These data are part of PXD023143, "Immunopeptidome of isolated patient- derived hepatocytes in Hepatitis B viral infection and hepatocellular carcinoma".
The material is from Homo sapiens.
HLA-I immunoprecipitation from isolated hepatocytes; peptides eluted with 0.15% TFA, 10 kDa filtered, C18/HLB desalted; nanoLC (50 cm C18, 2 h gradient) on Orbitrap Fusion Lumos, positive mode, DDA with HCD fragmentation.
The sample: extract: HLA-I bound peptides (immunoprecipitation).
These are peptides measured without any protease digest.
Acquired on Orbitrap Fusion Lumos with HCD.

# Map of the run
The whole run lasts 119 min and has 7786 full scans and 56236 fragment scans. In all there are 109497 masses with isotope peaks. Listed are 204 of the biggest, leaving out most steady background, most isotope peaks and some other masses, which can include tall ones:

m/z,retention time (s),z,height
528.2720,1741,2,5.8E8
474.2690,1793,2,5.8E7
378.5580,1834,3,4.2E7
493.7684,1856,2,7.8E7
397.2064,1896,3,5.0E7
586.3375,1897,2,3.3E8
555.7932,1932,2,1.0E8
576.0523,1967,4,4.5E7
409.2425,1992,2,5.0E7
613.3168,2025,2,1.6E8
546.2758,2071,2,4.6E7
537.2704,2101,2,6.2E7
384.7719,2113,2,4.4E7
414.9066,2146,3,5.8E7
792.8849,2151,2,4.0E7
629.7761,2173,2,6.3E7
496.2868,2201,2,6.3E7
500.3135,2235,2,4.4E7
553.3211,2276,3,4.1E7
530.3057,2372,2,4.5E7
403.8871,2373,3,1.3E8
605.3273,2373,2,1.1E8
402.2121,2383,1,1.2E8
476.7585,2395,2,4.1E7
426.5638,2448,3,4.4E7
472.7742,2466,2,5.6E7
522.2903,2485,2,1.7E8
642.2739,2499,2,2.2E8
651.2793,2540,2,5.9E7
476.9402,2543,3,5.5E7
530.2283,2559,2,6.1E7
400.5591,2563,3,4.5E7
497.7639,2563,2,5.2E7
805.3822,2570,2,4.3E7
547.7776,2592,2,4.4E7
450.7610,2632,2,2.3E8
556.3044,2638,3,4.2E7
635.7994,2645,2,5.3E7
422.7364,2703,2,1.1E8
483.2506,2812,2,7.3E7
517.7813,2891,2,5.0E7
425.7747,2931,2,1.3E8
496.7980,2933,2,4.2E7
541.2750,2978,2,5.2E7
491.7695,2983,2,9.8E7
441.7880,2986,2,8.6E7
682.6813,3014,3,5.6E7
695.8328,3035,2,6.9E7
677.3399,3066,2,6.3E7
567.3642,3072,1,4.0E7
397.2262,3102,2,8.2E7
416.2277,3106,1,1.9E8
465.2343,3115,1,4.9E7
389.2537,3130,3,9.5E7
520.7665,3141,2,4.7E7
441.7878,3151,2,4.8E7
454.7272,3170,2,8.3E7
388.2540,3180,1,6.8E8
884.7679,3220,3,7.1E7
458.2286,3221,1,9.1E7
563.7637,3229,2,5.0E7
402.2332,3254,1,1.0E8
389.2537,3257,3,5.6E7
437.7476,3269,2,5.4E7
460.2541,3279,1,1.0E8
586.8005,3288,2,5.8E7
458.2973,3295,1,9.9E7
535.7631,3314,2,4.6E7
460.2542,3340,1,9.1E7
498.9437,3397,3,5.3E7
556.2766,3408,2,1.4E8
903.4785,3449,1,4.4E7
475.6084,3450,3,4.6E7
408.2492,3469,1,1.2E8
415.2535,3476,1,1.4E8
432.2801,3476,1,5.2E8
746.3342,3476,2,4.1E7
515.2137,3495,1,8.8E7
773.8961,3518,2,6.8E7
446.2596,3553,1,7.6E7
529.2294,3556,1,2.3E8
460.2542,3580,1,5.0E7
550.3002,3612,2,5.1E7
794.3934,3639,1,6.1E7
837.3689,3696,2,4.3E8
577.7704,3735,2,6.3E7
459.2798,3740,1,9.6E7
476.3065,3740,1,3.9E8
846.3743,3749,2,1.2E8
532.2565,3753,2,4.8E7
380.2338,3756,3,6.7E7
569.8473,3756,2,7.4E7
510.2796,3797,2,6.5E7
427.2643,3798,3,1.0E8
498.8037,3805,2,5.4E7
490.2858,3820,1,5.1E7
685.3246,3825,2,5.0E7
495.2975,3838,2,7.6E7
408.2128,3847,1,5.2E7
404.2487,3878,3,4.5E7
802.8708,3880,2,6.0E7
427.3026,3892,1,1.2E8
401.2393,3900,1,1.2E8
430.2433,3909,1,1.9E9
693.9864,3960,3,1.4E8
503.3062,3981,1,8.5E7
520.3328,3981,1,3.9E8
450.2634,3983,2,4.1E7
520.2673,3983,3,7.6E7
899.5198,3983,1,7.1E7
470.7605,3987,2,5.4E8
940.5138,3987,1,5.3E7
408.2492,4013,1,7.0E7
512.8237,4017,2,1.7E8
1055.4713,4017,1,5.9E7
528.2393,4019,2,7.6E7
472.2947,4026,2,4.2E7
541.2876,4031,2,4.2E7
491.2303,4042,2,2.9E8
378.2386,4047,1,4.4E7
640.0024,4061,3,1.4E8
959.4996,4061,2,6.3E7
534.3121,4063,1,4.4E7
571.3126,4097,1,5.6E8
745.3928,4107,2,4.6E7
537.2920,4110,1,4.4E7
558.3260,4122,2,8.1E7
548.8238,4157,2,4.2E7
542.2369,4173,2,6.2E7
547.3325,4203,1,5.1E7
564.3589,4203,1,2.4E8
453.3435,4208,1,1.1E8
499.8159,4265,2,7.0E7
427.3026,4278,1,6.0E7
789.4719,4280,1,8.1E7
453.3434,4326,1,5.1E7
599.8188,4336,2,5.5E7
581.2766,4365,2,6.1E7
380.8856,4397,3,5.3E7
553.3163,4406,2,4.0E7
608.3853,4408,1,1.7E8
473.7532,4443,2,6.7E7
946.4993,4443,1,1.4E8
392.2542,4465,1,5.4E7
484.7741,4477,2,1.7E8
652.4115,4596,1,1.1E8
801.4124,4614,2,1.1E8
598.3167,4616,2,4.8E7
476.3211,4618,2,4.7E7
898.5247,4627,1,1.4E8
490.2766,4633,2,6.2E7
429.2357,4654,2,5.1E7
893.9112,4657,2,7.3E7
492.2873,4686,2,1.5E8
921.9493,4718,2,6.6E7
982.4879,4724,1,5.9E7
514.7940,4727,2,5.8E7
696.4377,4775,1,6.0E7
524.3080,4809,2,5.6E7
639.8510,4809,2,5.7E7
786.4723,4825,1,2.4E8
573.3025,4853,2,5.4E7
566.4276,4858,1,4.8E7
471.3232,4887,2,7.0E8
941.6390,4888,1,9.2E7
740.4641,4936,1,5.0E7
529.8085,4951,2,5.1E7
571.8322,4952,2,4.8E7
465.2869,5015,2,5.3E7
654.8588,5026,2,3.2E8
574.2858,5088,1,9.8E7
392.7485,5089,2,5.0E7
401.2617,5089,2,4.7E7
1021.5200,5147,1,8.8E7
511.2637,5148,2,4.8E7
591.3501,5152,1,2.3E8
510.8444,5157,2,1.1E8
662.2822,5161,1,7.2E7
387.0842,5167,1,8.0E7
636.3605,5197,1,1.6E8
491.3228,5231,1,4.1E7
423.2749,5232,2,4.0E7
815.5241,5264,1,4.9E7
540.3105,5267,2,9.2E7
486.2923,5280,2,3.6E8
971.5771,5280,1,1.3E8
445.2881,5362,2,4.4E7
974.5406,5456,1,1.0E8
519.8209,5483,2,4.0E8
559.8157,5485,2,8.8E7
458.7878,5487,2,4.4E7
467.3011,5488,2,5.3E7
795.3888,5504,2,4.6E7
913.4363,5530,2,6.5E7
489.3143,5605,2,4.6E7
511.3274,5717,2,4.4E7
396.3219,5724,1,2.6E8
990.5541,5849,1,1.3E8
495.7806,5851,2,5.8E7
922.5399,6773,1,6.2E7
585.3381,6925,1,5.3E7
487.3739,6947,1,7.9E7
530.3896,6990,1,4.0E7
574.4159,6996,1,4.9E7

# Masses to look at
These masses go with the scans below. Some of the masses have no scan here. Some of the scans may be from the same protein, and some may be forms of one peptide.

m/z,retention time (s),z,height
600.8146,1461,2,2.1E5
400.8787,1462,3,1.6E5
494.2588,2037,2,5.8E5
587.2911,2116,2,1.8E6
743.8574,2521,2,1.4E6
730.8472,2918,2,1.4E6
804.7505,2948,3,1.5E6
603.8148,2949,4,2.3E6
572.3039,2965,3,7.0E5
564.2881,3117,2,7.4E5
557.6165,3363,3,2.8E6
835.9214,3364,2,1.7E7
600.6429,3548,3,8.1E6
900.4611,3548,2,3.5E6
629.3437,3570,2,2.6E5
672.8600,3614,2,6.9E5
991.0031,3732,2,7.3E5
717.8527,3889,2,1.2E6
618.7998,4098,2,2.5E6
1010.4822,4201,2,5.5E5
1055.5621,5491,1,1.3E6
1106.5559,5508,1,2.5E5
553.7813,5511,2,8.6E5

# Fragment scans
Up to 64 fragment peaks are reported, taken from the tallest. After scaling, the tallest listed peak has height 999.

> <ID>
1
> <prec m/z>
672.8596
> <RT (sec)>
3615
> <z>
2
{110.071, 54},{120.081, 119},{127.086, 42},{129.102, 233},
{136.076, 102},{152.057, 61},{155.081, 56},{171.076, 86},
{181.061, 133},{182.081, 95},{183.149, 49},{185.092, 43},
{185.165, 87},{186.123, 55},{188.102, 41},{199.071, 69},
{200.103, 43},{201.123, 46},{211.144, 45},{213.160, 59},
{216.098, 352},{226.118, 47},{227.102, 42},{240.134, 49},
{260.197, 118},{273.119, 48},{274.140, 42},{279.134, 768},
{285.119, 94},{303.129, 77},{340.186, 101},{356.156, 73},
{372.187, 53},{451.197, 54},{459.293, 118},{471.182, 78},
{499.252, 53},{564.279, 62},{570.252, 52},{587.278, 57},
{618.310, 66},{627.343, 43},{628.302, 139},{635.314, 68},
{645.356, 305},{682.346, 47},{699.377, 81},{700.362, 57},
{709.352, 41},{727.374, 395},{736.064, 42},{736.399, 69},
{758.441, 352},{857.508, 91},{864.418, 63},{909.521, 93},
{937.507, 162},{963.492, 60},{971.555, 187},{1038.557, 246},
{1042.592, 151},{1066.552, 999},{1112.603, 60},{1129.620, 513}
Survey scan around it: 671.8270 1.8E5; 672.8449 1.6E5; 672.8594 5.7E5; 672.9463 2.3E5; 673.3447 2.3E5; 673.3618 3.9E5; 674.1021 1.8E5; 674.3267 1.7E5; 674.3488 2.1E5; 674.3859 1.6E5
Candidate: SQSANVLGEAQKL
Estimated probability: 99%
Protein: Immunoglobulin G-binding protein A (spa, P38507, Staphylococcus aureus), a common contaminant
Fragment assignments:
a_2 188.102
b_2-NH3 199.071
b_2 216.098
y_2 260.197
internal-SAN 273.119
b_3-H2O 285.119
b_3 303.129
b_4-H2O 356.156
internal-SANV 372.187
y_4 459.293
b_5-NH3 471.182
b_6-NH3 570.252
b_6 587.278
y_6-H2O 627.343
y_6 645.356
b_7-H2O 682.346
b_7 700.362
y_7 758.441
y_8 857.508
y_9 971.555
y_10 1042.592
y_11-NH3 1112.603
y_11 1129.620

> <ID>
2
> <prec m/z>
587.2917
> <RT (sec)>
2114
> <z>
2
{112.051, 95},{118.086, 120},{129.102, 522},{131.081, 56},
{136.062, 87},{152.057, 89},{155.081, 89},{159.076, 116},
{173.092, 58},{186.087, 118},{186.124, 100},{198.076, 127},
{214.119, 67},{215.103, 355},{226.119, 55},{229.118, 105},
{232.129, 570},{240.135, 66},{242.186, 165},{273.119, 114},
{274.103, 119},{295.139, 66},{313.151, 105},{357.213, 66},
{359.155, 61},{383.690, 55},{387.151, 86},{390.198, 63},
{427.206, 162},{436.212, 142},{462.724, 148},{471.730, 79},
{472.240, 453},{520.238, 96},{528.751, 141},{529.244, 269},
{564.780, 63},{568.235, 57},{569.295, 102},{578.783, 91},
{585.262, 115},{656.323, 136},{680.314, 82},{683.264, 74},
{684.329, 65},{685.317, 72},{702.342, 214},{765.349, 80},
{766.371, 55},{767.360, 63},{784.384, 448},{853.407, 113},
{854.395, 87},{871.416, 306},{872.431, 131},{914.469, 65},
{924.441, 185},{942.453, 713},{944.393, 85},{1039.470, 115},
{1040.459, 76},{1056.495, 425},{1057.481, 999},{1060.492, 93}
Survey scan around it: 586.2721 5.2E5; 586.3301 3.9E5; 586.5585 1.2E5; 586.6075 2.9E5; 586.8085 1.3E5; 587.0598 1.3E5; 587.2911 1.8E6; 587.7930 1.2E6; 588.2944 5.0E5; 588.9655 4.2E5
Candidate: LKDDPSQSANV
Estimated probability: 99%
Protein: Immunoglobulin G-binding protein A (spa, P38507, Staphylococcus aureus), a common contaminant
Fragment assignments:
y_1 118.086
internal-SA-CO 131.081
internal-SA 159.076
internal-AN 186.087
y_2-H2O 214.119
y_2-NH3 215.103
y_2 232.129
b_2 242.186
internal-SAN 273.119
internal-PSQ-H2O 295.139
internal-PSQ 313.151
b_3 357.213
internal-KDD 359.155
b_7-H2O++ 383.690
y_4 390.198
b_8-H2O++ 427.206
b_8++ 436.212
b_9-H2O++ 462.724
b_9++ 471.730
b_4 472.240
b_10-NH3++ 520.238
b_10++ 528.751
b_5 569.295
precursor-NH3++ 578.783
internal-PSQSAN 585.262
b_6 656.323
y_7-H2O 684.329
y_7-NH3 685.317
y_7 702.342
b_7-H2O 766.371
b_7-NH3 767.360
b_7 784.384
b_8-H2O 853.407
b_8-NH3 854.395
b_8 871.416
b_9-H2O 924.441
b_9 942.453
b_10-NH3 1039.470
b_10 1056.495
y_10 1060.492

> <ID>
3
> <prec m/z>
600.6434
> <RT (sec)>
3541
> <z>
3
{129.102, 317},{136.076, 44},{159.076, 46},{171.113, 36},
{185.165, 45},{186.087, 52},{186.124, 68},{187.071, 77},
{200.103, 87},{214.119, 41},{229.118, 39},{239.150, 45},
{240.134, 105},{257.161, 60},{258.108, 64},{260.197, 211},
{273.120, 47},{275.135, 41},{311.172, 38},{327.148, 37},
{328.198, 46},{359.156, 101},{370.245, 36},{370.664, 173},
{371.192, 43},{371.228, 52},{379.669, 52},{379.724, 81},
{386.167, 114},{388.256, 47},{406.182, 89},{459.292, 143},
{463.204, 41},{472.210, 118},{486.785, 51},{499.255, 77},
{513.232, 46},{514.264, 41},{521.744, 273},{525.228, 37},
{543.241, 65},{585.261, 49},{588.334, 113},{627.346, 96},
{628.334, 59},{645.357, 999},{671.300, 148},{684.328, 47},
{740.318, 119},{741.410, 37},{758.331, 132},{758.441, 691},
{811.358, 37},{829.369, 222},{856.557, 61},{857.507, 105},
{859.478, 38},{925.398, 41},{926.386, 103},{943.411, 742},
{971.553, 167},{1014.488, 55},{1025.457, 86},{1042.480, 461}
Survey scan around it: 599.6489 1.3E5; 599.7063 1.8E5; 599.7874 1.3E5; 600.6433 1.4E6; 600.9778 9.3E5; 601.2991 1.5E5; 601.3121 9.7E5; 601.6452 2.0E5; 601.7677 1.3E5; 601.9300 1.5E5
Against scan 1, this peptide measures about 455.20 Da heavier. Recurring here: that scan's y_2, y_4, y_6, y_7, y_8 and y_9. Moved by the same mass: that scan's b_2 to 671.300 (b_6 here), b_3 to 758.331 (b_7 here), b_6 to 1042.480 (b_10 here).
Candidate: KDDPSQSANVLGEAQKL
Estimated probability: 99%
Protein: Immunoglobulin G-binding protein A (spa, P38507, Staphylococcus aureus), a common contaminant
Fragment assignments:
internal-SA 159.076
internal-LG 171.113
internal-AN 186.087
internal-NV-CO 186.124
internal-GE 187.071
internal-AQ 200.103
internal-NV 214.119
internal-QK 257.161
internal-GEA 258.108
y_2 260.197
internal-SAN 273.120
b_6-H2O++ 327.148
internal-AQK 328.198
b_3 359.156
y_3-H2O 370.245
b_7-H2O++ 370.664
internal-LGEA 371.192
y_3-NH3 371.228
b_7++ 379.669
y_7++ 379.724
internal-GEAQ 386.167
y_3 388.256
b_8-H2O++ 406.182
y_4 459.292
b_9-H2O++ 463.204
b_9++ 472.210
b_10-NH3++ 513.232
b_10++ 521.744
b_5-H2O 525.228
b_5 543.241
internal-PSQSAN 585.261
y_5 588.334
y_6-H2O 627.346
y_6-NH3 628.334
y_6 645.357
b_6 671.300
b_7-H2O 740.318
y_7-NH3 741.410
b_7 758.331
y_7 758.441
b_8-H2O 811.358
b_8 829.369
y_8 857.507
b_9-H2O 925.398
b_9-NH3 926.386
b_9 943.411
y_9 971.553
a_10 1014.488
b_10-NH3 1025.457
b_10 1042.480

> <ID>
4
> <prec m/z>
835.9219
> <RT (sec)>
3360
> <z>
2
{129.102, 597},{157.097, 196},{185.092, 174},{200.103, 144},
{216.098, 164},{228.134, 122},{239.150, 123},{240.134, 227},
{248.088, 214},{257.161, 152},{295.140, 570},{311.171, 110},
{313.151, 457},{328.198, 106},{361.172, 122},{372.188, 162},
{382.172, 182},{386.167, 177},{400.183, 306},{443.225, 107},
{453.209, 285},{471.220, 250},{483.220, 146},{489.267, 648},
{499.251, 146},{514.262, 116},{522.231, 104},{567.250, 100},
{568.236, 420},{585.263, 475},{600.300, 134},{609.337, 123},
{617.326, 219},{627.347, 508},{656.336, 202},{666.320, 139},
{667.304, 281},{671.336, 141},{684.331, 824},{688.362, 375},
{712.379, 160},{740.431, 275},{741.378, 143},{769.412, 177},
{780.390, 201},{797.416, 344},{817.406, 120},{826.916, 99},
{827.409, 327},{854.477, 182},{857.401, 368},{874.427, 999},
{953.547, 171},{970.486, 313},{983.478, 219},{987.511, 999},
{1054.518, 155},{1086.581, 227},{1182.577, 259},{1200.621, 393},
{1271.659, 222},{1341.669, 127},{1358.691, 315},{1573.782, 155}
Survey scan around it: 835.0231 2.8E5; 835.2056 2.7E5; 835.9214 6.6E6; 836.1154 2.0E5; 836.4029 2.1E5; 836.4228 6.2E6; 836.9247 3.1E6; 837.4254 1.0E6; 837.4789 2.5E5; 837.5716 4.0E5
Candidate: PSQSANVLGEAQKLND
Estimated probability: 99%
Protein: Immunoglobulin G-binding protein A (spa, P38507, Staphylococcus aureus), a common contaminant
Fragment assignments:
a_2 157.097
b_2 185.092
internal-AQ 200.103
internal-SQ 216.098
internal-LN 228.134
y_2 248.088
internal-QK 257.161
b_3-H2O 295.140
b_3 313.151
internal-AQK 328.198
y_3 361.172
a_4 372.188
b_4-H2O 382.172
internal-GEAQ 386.167
b_4 400.183
a_5 443.225
b_5-H2O 453.209
b_5 471.220
y_4 489.267
b_6-H2O 567.250
b_6-NH3 568.236
b_6 585.263
y_5-NH3 600.300
y_5 617.326
a_7 656.336
b_7-H2O 666.320
b_7-NH3 667.304
y_6-NH3 671.336
b_7 684.331
y_6 688.362
b_14++ 712.379
b_8-NH3 780.390
b_8 797.416
y_7 817.406
precursor-H2O++ 826.916
precursor-NH3++ 827.409
y_8-NH3 857.401
y_8 874.427
y_9-NH3 970.486
b_10 983.478
y_9 987.511
b_11 1054.518
y_10 1086.581
b_12 1182.577
y_11 1200.621
y_12 1271.659
y_13-NH3 1341.669
y_13 1358.691
y_15 1573.782

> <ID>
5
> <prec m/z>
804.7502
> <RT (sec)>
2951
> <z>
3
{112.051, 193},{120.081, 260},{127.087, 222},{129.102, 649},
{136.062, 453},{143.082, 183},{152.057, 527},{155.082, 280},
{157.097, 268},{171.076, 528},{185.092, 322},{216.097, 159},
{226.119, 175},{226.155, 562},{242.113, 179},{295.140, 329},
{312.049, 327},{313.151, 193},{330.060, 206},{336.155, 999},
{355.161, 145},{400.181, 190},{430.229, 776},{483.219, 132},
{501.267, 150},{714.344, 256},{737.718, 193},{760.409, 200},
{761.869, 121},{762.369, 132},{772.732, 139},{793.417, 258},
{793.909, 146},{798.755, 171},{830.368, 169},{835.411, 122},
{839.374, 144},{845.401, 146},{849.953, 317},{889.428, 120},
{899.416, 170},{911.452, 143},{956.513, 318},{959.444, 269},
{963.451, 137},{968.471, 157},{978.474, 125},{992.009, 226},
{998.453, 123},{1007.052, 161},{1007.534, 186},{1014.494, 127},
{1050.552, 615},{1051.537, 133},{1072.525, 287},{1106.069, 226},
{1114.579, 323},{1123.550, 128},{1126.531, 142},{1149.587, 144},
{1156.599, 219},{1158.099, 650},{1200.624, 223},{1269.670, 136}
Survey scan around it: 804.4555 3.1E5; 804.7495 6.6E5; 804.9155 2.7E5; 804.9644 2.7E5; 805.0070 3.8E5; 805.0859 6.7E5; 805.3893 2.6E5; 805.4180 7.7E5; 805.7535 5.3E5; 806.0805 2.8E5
Candidate: PSQSTNVLGEAKKLNESQAPKAD
Estimated probability: 99%
Protein: Immunoglobulin G-binding protein A (spa, P38507, Staphylococcus aureus), a common contaminant
Fragment assignments:
a_2 157.097
b_2 185.092
internal-SQ 216.097
internal-PK 226.155
b_3-H2O 295.140
b_3 313.151
b_4 400.181
y_4 430.229
b_5-H2O 483.219
y_5 501.267
b_7 714.344
y_15++ 793.417
precursor-H2O+++ 798.755
y_8 845.401
y_16++ 849.953
y_18++ 956.513
y_9 959.444
b_19++ 992.009
y_20++ 1050.552
y_10 1072.525
y_21-NH3++ 1106.069
y_21++ 1114.579
y_22-NH3++ 1149.587
y_22++ 1158.099
y_11 1200.624

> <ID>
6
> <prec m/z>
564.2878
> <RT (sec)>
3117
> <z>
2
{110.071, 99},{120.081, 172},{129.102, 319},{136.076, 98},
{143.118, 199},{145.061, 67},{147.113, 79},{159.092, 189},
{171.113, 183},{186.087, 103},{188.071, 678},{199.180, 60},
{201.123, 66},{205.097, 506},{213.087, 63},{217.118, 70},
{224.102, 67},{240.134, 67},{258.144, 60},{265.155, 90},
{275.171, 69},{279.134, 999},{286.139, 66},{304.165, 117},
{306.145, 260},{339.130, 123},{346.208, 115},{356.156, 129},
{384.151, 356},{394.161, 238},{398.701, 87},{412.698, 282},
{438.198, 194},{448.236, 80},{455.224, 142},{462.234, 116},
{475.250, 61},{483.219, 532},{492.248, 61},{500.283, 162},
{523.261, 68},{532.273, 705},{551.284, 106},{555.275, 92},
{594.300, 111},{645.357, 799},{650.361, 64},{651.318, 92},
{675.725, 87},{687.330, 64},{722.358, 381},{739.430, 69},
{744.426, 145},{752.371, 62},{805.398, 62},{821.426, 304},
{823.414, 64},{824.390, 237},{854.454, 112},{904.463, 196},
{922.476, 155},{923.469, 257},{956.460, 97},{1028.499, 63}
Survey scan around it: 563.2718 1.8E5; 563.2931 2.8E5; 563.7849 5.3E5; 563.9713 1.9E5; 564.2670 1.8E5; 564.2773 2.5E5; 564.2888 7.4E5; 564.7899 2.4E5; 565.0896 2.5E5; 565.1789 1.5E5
Candidate: [-17.0265]-QSANVLGEAQK
Estimated probability: 99%
Protein: Immunoglobulin G-binding protein A (spa, P38507, Staphylococcus aureus), a common contaminant
Fragment assignments:
y_1-H2O 129.102
y_1 147.113
y_2-NH3 258.144
y_2 275.171
y_3 346.208
a_4 356.156
b_4 384.151
a_5 455.224
y_4 475.250
b_5 483.219
y_5 532.273
y_6 645.357
y_7 744.426

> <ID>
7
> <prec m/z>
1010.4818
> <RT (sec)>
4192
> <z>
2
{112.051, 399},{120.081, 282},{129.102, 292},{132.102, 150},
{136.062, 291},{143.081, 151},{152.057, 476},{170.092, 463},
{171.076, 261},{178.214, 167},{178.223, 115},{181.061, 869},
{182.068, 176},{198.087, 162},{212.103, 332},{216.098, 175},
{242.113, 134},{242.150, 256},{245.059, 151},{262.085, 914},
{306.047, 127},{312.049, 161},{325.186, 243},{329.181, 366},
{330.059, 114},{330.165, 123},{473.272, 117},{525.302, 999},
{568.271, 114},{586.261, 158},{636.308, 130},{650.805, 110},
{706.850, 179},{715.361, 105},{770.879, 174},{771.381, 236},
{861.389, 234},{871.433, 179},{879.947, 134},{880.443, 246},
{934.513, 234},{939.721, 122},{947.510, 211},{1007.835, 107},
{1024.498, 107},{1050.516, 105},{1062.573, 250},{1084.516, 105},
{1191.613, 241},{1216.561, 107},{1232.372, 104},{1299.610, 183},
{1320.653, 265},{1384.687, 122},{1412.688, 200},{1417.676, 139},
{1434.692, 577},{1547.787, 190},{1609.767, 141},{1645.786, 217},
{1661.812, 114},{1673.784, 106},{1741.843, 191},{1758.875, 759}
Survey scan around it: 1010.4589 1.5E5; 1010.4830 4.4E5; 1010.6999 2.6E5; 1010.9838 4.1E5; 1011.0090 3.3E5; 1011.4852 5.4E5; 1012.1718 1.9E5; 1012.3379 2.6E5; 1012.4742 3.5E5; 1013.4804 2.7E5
Candidate: NM[+15.9949]PNLNEEQRNGFIQSL
Estimated probability: 99%
Protein: Immunoglobulin G-binding protein A (spa, P38507, Staphylococcus aureus), a common contaminant
Fragment assignments:
imm F 120.081
y_1 132.102
b_2-CH4SO 198.087
b_2-NH3 245.059
b_2 262.085
internal-PNL 325.186
y_3-H2O 329.181
y_3-NH3 330.165
internal-PNLNE 568.271
b_5 586.261
b_6-CH4SO 636.308
y_15-NH3++ 871.433
y_15++ 879.947
y_15++ isotope 880.443
y_8 934.513
y_9 1062.573
y_10 1191.613
y_11 1320.653
y_12-NH3 1417.676
y_12 1434.692
y_13 1547.787
b_14-CH4SO 1609.767
y_14 1661.812
b_14 1673.784
y_15-NH3 1741.843
y_15 1758.875

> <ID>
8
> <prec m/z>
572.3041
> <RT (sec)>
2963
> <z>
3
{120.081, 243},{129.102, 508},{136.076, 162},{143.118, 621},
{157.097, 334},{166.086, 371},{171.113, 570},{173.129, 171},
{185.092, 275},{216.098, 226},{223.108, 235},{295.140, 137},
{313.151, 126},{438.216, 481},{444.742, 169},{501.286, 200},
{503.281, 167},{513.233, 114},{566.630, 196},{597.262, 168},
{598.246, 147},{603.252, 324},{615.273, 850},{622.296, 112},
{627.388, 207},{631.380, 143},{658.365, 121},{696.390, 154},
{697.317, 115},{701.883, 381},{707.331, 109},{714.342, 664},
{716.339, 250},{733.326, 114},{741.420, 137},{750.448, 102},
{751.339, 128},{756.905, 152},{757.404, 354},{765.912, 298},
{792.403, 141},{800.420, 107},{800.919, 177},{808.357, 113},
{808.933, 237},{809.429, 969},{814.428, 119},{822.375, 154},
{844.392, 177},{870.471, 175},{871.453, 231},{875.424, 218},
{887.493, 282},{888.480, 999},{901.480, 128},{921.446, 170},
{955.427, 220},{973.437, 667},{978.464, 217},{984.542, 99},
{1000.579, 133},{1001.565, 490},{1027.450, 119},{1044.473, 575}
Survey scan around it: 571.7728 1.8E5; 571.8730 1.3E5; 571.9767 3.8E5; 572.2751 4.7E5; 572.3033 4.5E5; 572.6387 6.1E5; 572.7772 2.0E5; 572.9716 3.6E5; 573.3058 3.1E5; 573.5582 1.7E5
Against scan 5, the neutral mass is about 697.34 Da lighter. The peaks in common include scan 5's b_2, b_3 and b_7. Moved by the same mass, divided by the ion's charge: that scan's y_11 to 503.281 (y_4 here), y_15++ to 444.742 (y_8++ here), y_16++ to 501.286 (y_9++ here), y_20++ to 701.883 (y_13++ here), y_21++ to 765.912 (y_14++ here).
Candidate: PSQSTNVLGEAKKLNE
Estimated probability: 99%
Protein: Immunoglobulin G-binding protein A (spa, P38507, Staphylococcus aureus), a common contaminant
Fragment assignments:
internal-LG-CO 143.118
a_2 157.097
internal-LG 171.113
b_2 185.092
internal-SQ 216.098
b_3-H2O 295.140
b_3 313.151
y_8++ 444.742
y_9++ 501.286
y_4 503.281
precursor-NH3+++ 566.630
b_6-H2O 597.262
b_6-NH3 598.246
b_6 615.273
y_5 631.380
y_12++ 658.365
b_7-NH3 697.317
y_13++ 701.883
b_7 714.342
y_14-H2O++ 756.905
y_14-NH3++ 757.404
y_14++ 765.912
y_15-H2O++ 800.420
y_15-NH3++ 800.919
y_15++ 809.429
y_7-NH3 814.428
y_8-H2O 870.471
y_8-NH3 871.453
y_8 888.480
y_9-NH3 984.542
y_9 1001.565

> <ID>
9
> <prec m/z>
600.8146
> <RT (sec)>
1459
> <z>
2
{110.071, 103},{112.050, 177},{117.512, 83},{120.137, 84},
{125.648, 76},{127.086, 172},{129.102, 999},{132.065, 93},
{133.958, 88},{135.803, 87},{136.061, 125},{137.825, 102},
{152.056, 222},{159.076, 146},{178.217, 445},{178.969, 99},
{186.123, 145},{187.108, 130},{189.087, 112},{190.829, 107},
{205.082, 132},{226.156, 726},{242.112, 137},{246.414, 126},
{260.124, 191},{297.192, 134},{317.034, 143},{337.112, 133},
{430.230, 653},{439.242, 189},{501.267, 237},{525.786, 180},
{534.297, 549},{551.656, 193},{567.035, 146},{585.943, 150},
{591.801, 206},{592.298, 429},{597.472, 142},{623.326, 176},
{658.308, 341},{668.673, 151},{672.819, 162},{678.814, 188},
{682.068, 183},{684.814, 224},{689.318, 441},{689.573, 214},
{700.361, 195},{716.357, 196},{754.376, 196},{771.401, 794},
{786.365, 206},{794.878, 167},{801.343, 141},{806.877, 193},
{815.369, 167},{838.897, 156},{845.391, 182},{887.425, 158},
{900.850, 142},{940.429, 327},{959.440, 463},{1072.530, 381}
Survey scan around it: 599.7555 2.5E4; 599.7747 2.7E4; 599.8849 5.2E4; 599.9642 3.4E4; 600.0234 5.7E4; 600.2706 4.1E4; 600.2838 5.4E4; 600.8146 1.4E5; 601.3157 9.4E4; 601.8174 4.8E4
Relative to scan 5, the neutral mass is about 1211.61 Da lighter. Shared peaks include scan 5's y_4, y_5, y_8, y_9 and y_10.
Candidate: KLNESQAPKAD
Estimated probability: 99%
Protein: Immunoglobulin G-binding protein A (spa, P38507, Staphylococcus aureus), a common contaminant
Fragment assignments:
y_2 205.082
internal-APK 297.192
y_4 430.230
y_5 501.267
b_10-NH3++ 525.786
b_10++ 534.297
precursor-H2O++ 591.801
precursor-NH3++ 592.298
b_6 700.361
y_7 716.357
b_7-NH3 754.376
b_7 771.401
y_8 845.391
y_9 959.440
y_10 1072.530

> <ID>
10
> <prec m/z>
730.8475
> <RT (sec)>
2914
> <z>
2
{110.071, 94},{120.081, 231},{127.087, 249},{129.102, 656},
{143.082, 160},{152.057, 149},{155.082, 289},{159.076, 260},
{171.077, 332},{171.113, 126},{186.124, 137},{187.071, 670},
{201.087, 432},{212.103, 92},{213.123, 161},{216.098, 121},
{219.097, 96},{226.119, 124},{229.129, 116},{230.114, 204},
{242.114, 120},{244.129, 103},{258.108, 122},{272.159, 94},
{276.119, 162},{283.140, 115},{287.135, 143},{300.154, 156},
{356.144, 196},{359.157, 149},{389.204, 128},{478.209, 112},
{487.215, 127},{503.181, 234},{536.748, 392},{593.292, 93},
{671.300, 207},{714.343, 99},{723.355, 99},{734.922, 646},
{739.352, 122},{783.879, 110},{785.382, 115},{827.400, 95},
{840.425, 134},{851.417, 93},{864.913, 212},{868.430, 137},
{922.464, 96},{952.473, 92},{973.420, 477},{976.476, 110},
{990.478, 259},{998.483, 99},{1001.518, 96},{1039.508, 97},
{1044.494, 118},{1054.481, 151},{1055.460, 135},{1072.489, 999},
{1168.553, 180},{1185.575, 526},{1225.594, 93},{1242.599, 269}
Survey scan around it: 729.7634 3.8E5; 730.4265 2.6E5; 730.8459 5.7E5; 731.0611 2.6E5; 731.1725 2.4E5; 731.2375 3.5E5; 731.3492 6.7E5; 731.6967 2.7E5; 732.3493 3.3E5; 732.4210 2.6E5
Candidate: KDDPSQSTNVLGEA
Estimated probability: 99%
Protein: Immunoglobulin G-binding protein A (spa, P38507, Staphylococcus aureus), a common contaminant
Fragment assignments:
y_2-H2O 201.087
y_2 219.097
b_2-H2O 226.119
b_2 244.129
y_3-H2O 258.108
y_3 276.119
internal-LGE 300.154
b_3 359.157
y_4 389.204
b_9-H2O++ 478.209
b_9++ 487.215
b_10++ 536.748
b_11++ 593.292
b_6 671.300
b_9 973.420
a_10 1044.494
b_10-H2O 1054.481
b_10-NH3 1055.460
b_10 1072.489
b_11-NH3 1168.553
b_11 1185.575
b_12 1242.599

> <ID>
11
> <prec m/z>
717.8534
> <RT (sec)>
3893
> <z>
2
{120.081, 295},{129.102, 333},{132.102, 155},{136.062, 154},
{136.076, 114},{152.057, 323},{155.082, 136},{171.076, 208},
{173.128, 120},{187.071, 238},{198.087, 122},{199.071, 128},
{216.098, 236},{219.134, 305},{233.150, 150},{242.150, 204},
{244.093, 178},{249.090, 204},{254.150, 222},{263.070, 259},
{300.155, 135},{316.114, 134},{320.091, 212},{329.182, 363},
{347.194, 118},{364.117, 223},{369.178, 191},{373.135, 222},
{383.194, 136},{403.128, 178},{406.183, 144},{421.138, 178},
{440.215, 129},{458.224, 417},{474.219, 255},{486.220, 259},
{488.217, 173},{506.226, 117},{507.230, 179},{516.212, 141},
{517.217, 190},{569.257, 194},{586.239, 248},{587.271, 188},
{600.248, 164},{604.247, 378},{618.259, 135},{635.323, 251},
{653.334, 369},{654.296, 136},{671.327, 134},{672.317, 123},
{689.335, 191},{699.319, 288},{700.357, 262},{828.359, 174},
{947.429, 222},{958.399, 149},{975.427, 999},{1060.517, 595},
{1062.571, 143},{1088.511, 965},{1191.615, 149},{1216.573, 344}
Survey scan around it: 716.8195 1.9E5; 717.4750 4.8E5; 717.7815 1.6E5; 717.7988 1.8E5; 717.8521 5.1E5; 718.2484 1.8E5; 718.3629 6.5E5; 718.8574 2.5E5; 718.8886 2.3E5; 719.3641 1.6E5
Compared with scan 7, the neutral mass is about 585.26 Da lighter. Recurring here: scan 7's y_1, y_9 and y_10. Moved by the same mass: that scan's b_14 to 1088.511 (b_9 here).
Candidate: NEEQRNGFIQSL
Estimated probability: 99%
Protein: Immunoglobulin G-binding protein A (spa, P38507, Staphylococcus aureus), a common contaminant
Fragment assignments:
imm F 120.081
y_1 132.102
a_2 216.098
y_2 219.134
b_2 244.093
y_3-H2O 329.182
y_3 347.194
b_3 373.135
b_8++ 488.217
b_7 828.359
a_8 947.429
b_8-NH3 958.399
b_8 975.427
a_9 1060.517
y_9 1062.571
b_9 1088.511
y_10 1191.615
b_10 1216.573

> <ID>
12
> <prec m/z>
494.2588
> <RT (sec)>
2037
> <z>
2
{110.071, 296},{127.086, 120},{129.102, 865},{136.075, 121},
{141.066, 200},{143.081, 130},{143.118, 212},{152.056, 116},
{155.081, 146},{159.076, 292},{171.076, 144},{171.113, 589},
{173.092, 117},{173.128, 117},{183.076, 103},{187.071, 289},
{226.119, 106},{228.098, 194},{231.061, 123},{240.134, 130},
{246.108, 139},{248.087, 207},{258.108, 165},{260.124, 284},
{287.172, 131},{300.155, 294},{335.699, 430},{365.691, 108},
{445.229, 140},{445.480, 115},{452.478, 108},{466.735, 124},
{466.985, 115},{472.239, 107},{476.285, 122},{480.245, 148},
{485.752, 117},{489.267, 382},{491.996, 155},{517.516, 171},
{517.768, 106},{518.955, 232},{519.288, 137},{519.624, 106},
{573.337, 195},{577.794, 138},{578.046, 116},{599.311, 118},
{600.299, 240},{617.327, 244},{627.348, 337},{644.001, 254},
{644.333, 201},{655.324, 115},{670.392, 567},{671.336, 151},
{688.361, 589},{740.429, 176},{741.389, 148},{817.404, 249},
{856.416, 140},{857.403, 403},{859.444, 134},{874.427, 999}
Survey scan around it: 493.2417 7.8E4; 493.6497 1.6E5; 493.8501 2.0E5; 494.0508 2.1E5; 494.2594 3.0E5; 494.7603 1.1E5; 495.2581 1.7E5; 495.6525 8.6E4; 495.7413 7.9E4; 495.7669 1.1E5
Against scan 4, the neutral mass is about 683.33 Da lighter. Recurring here: that scan's y_2, y_4, y_5, y_6, y_7 and y_8. Shifted by that mass: scan 4's b_10 to 300.155 (b_3 here).
Candidate: LGEAQKLND
Estimated probability: 99%
Protein: Immunoglobulin G-binding protein A (spa, P38507, Staphylococcus aureus), a common contaminant
Fragment assignments:
a_2 143.118
internal-GE-CO 159.076
b_2 171.113
internal-GE 187.071
y_2-NH3 231.061
y_2 248.087
internal-GEA 258.108
b_3 300.155
y_4-NH3 472.239
y_4 489.267
y_5-H2O 599.311
y_5-NH3 600.299
y_5 617.327
b_6 627.348
y_6-NH3 671.336
y_6 688.361
b_7 740.429
y_7 817.404
y_8-H2O 856.416
y_8-NH3 857.403
y_8 874.427

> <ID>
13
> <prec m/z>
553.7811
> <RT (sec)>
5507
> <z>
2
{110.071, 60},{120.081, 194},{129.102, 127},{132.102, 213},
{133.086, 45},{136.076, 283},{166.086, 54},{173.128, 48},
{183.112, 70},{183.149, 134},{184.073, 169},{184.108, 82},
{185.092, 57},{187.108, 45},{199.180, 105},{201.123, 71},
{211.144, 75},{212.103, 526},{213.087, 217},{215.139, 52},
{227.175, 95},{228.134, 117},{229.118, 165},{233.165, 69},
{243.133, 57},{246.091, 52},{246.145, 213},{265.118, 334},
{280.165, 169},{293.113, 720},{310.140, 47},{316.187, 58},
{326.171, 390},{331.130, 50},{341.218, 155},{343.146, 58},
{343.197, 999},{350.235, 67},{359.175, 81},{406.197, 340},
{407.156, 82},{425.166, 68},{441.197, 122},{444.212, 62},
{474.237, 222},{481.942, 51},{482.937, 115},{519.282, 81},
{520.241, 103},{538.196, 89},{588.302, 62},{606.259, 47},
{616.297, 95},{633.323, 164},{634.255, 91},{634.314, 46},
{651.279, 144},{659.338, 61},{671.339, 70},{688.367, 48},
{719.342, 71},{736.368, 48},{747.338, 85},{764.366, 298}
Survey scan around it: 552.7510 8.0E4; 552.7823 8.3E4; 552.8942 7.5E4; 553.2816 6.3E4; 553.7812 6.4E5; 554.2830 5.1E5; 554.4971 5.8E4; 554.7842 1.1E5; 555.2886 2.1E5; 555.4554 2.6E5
Candidate: YEILNMPNL
Estimated probability: 99%
Protein: Immunoglobulin G-binding protein A (spa, P38507, Staphylococcus aureus), a common contaminant
Fragment assignments:
y_1 132.102
imm Y 136.076
internal-PN-CO 184.108
internal-IL-CO 199.180
internal-PN 212.103
internal-EI-CO 215.139
internal-IL 227.175
y_2-H2O 228.134
y_2-NH3 229.118
internal-EI 243.133
internal-NM 246.091
y_2 246.145
a_2 265.118
b_2 293.113
y_3-NH3 326.171
internal-ILN 341.218
internal-NMP 343.146
y_3 343.197
internal-LNM 359.175
b_3 406.197
y_4 474.237
b_4 519.282
b_5-NH3 616.297
b_5 633.323
a_6 736.368
b_6-NH3 747.338
b_6 764.366

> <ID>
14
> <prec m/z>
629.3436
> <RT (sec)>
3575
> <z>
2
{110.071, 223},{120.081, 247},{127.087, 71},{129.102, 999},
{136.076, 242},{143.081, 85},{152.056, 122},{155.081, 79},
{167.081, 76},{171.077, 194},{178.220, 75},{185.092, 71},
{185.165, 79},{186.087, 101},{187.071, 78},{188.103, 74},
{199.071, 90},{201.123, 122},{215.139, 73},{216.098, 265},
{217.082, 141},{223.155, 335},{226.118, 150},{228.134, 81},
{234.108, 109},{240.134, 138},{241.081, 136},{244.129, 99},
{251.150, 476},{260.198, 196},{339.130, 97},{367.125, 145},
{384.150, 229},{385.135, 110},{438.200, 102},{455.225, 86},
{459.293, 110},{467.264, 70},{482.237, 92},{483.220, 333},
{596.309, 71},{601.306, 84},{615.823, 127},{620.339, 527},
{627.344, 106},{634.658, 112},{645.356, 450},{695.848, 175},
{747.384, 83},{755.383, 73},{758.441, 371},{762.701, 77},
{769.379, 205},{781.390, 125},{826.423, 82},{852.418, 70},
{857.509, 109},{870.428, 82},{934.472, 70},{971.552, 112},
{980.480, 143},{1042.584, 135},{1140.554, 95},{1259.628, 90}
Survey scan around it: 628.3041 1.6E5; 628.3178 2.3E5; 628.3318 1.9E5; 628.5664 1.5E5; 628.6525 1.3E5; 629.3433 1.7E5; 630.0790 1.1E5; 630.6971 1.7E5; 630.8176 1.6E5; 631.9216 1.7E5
Against scan 1, the neutral mass is about 87.03 Da lighter. The peaks in common include scan 1's y_2, y_4, y_6, y_7, y_8, y_9 and y_10. Shifted by that mass: that scan's b_3 to 216.098 (b_2 here).
Candidate: QSANVLGEAQKL
Estimated probability: 99%
Protein: Immunoglobulin G-binding protein A (spa, P38507, Staphylococcus aureus), a common contaminant
Fragment assignments:
a_2 188.103
b_2-NH3 199.071
b_2 216.098
y_2 260.198
b_4-NH3 384.150
y_4 459.293
b_5-H2O 482.237
b_5-NH3 483.220
b_6-NH3 596.309
precursor-H2O++ 620.339
y_6-H2O 627.344
y_6 645.356
y_7 758.441
b_8-H2O 781.390
b_9-H2O 852.418
y_8 857.509
b_9 870.428
y_9 971.552
b_10-H2O 980.480
y_10 1042.584

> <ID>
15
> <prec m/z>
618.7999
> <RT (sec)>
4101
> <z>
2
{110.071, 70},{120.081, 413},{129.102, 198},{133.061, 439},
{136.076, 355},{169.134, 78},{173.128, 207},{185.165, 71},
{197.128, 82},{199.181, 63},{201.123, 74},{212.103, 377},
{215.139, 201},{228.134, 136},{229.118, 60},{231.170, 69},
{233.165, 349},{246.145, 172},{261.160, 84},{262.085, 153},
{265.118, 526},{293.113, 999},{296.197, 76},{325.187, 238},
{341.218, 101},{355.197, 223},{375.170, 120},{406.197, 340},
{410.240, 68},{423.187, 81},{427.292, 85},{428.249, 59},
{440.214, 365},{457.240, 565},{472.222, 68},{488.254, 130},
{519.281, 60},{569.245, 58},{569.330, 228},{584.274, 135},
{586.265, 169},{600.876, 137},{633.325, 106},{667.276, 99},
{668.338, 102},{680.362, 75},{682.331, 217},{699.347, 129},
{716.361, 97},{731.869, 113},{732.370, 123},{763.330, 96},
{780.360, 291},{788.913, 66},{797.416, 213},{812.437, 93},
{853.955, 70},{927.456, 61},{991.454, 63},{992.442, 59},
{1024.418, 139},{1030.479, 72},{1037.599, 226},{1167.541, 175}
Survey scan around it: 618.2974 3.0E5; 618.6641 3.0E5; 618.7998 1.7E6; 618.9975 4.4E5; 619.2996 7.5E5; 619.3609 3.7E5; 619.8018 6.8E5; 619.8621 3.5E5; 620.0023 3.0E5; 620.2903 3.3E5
Compared with scan 13, the neutral mass is about 130.04 Da heavier. Recurring here: scan 13's b_2, b_3, b_4 and b_5.
Candidate: YEILNM[+15.9949]PNLN
Estimated probability: 99%
Protein: Immunoglobulin G-binding protein A (spa, P38507, Staphylococcus aureus), a common contaminant
Fragment assignments:
y_1 133.061
imm Y 136.076
internal-PN 212.103
y_2-H2O 228.134
y_2-NH3 229.118
y_2 246.145
internal-NM[+15.9949] 262.085
a_2 265.118
b_2 293.113
internal-PNL 325.187
internal-ILN 341.218
internal-LNM[+15.9949] 375.170
b_3 406.197
y_4-NH3 440.214
y_4 457.240
internal-LNM[+15.9949]P 472.222
internal-ILNM[+15.9949] 488.254
b_4 519.281
b_5 633.325
b_6-CH4SO 716.361
b_6-NH3 763.330
b_6 780.360
y_8-NH3 927.456
b_8 991.454

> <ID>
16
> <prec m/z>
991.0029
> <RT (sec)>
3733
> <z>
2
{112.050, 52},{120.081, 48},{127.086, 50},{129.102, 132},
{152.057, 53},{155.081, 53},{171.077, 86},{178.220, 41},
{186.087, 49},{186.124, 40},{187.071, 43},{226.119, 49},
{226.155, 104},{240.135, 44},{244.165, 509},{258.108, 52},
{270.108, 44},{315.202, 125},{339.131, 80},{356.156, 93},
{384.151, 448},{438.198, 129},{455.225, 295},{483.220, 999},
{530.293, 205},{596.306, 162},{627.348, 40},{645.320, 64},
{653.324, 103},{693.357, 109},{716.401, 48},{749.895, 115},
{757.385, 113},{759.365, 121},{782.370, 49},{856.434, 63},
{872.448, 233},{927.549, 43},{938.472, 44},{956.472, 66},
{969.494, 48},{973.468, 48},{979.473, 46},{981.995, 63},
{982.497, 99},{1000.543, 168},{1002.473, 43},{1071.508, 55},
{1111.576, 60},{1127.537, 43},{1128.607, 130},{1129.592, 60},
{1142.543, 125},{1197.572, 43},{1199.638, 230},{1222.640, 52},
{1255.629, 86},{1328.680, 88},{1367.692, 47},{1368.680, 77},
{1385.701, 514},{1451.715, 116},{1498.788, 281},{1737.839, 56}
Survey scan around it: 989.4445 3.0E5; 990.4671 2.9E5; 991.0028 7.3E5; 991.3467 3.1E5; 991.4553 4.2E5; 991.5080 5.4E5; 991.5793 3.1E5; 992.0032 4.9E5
Against scan 6, the neutral mass is about 853.43 Da heavier. The peaks in common include scan 6's b_4 and b_5. Shifted by that mass: scan 6's y_1 to 1000.543 (y_9 here), y_2 to 1128.607 (y_10 here), y_3 to 1199.638 (y_11 here), y_4 to 1328.680 (y_12 here), y_5 to 1385.701 (y_13 here).
Candidate: [-17.0265]-QSANVLGEAQKLNDSQAPK
Estimated probability: 99%
Protein: Immunoglobulin G-binding protein A (spa, P38507, Staphylococcus aureus), a common contaminant
Fragment assignments:
y_1-H2O 129.102
a_2 171.077
internal-AN 186.087
internal-GE 187.071
y_2-H2O 226.155
y_2 244.165
internal-GEA 258.108
b_3 270.108
y_3 315.202
a_4 356.156
b_4 384.151
a_5 455.225
b_5 483.220
y_5 530.293
b_6 596.306
y_6 645.320
b_7 653.324
y_13++ 693.357
y_14++ 749.895
y_7 759.365
b_8 782.370
y_8 872.448
precursor-H2O++ 981.995
precursor-NH3++ 982.497
y_9 1000.543
y_10-NH3 1111.576
y_10 1128.607
y_11 1199.638
b_12 1222.640
y_12 1328.680
y_13-H2O 1367.692
y_13-NH3 1368.680
y_13 1385.701
b_14 1451.715
y_14 1498.788
b_17 1737.839

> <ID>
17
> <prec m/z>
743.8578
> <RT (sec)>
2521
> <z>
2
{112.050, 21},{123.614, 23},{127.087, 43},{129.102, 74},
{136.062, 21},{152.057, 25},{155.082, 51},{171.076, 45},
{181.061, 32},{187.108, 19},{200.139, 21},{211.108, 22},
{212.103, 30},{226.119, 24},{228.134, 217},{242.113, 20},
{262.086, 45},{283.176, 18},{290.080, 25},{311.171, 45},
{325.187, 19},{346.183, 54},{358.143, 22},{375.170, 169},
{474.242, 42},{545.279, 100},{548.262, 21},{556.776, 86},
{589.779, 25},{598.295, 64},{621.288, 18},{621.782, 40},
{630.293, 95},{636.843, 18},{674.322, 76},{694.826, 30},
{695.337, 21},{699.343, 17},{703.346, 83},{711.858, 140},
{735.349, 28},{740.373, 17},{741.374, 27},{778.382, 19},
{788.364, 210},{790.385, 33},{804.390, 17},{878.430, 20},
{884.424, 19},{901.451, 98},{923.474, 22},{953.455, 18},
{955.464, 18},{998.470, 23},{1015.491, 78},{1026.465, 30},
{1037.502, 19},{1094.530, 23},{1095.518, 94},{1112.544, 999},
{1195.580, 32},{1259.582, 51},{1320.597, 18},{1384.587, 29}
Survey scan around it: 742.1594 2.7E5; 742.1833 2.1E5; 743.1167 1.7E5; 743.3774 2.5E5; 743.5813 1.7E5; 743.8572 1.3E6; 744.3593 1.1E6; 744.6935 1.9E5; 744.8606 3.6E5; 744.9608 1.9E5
Candidate: LNM[+15.9949]PNLNEEQRN-[-0.9840]
Estimated probability: 99%
Protein: Immunoglobulin G-binding protein A (spa, P38507, Staphylococcus aureus), a common contaminant
Fragment assignments:
a_2 200.139
b_2-NH3 211.108
internal-PN 212.103
b_2 228.134
internal-NM[+15.9949] 262.086
b_3-CH4SO 311.171
internal-PNL 325.187
b_3-NH3 358.143
b_3 375.170
y_4 545.279
y_9-NH3++ 548.262
y_9++ 556.776
y_10-CH4SO++ 598.295
y_10-H2O++ 621.288
y_10-NH3++ 621.782
y_10++ 630.293
y_5 674.322
b_6 699.343
precursor-CH4SO++ 711.858
precursor-NH3++ 735.349
y_6 788.364
b_8-CH4SO 878.430
y_7-NH3 884.424
y_7 901.451
y_8-NH3 998.470
y_8 1015.491
y_9-H2O 1094.530
y_9-NH3 1095.518
y_9 1112.544
y_10-CH4SO 1195.580
y_10 1259.582

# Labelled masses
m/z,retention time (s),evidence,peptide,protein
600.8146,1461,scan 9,KLNESQAPKAD,"spa of Staphylococcus aureus, a contaminant"
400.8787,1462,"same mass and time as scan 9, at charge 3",KLNESQAPKAD,"spa of Staphylococcus aureus, a contaminant"
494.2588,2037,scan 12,LGEAQKLND,"spa of Staphylococcus aureus, a contaminant"
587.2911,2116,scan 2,LKDDPSQSANV,"spa of Staphylococcus aureus, a contaminant"
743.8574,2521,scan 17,LNM[+15.9949]PNLNEEQRN-[-0.9840],"spa of Staphylococcus aureus, a contaminant"
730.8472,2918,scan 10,KDDPSQSTNVLGEA,"spa of Staphylococcus aureus, a contaminant"
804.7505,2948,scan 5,PSQSTNVLGEAKKLNESQAPKAD,"spa of Staphylococcus aureus, a contaminant"
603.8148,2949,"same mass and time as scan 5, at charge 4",PSQSTNVLGEAKKLNESQAPKAD,"spa of Staphylococcus aureus, a contaminant"
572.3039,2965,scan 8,PSQSTNVLGEAKKLNE,"spa of Staphylococcus aureus, a contaminant"
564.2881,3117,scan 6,[-17.0265]-QSANVLGEAQK,"spa of Staphylococcus aureus, a contaminant"
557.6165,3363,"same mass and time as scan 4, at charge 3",PSQSANVLGEAQKLND,"spa of Staphylococcus aureus, a contaminant"
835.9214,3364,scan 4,PSQSANVLGEAQKLND,"spa of Staphylococcus aureus, a contaminant"
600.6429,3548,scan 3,KDDPSQSANVLGEAQKL,"spa of Staphylococcus aureus, a contaminant"
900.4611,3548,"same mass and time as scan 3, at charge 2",KDDPSQSANVLGEAQKL,"spa of Staphylococcus aureus, a contaminant"
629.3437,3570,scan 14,QSANVLGEAQKL,"spa of Staphylococcus aureus, a contaminant"
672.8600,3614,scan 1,SQSANVLGEAQKL,"spa of Staphylococcus aureus, a contaminant"
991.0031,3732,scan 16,[-17.0265]-QSANVLGEAQKLNDSQAPK,"spa of Staphylococcus aureus, a contaminant"
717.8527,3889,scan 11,NEEQRNGFIQSL,"spa of Staphylococcus aureus, a contaminant"
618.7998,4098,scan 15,YEILNM[+15.9949]PNLN,"spa of Staphylococcus aureus, a contaminant"
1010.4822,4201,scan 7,NM[+15.9949]PNLNEEQRNGFIQSL,"spa of Staphylococcus aureus, a contaminant"
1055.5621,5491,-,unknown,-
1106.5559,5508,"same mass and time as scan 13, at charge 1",YEILNMPNL,"spa of Staphylococcus aureus, a contaminant"
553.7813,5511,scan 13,YEILNMPNL,"spa of Staphylococcus aureus, a contaminant"

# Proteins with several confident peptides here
- Scans 1, 2, 3, 4, 5, 6, 7, 8, 9, 10, 11, 12, 13, 14, 15, 16 and 17: 17 peptides of Immunoglobulin G-binding protein A (spa, P38507, Staphylococcus aureus), a common contaminant. These scans cover residues 68-92 and 109-155 of its 508 residues.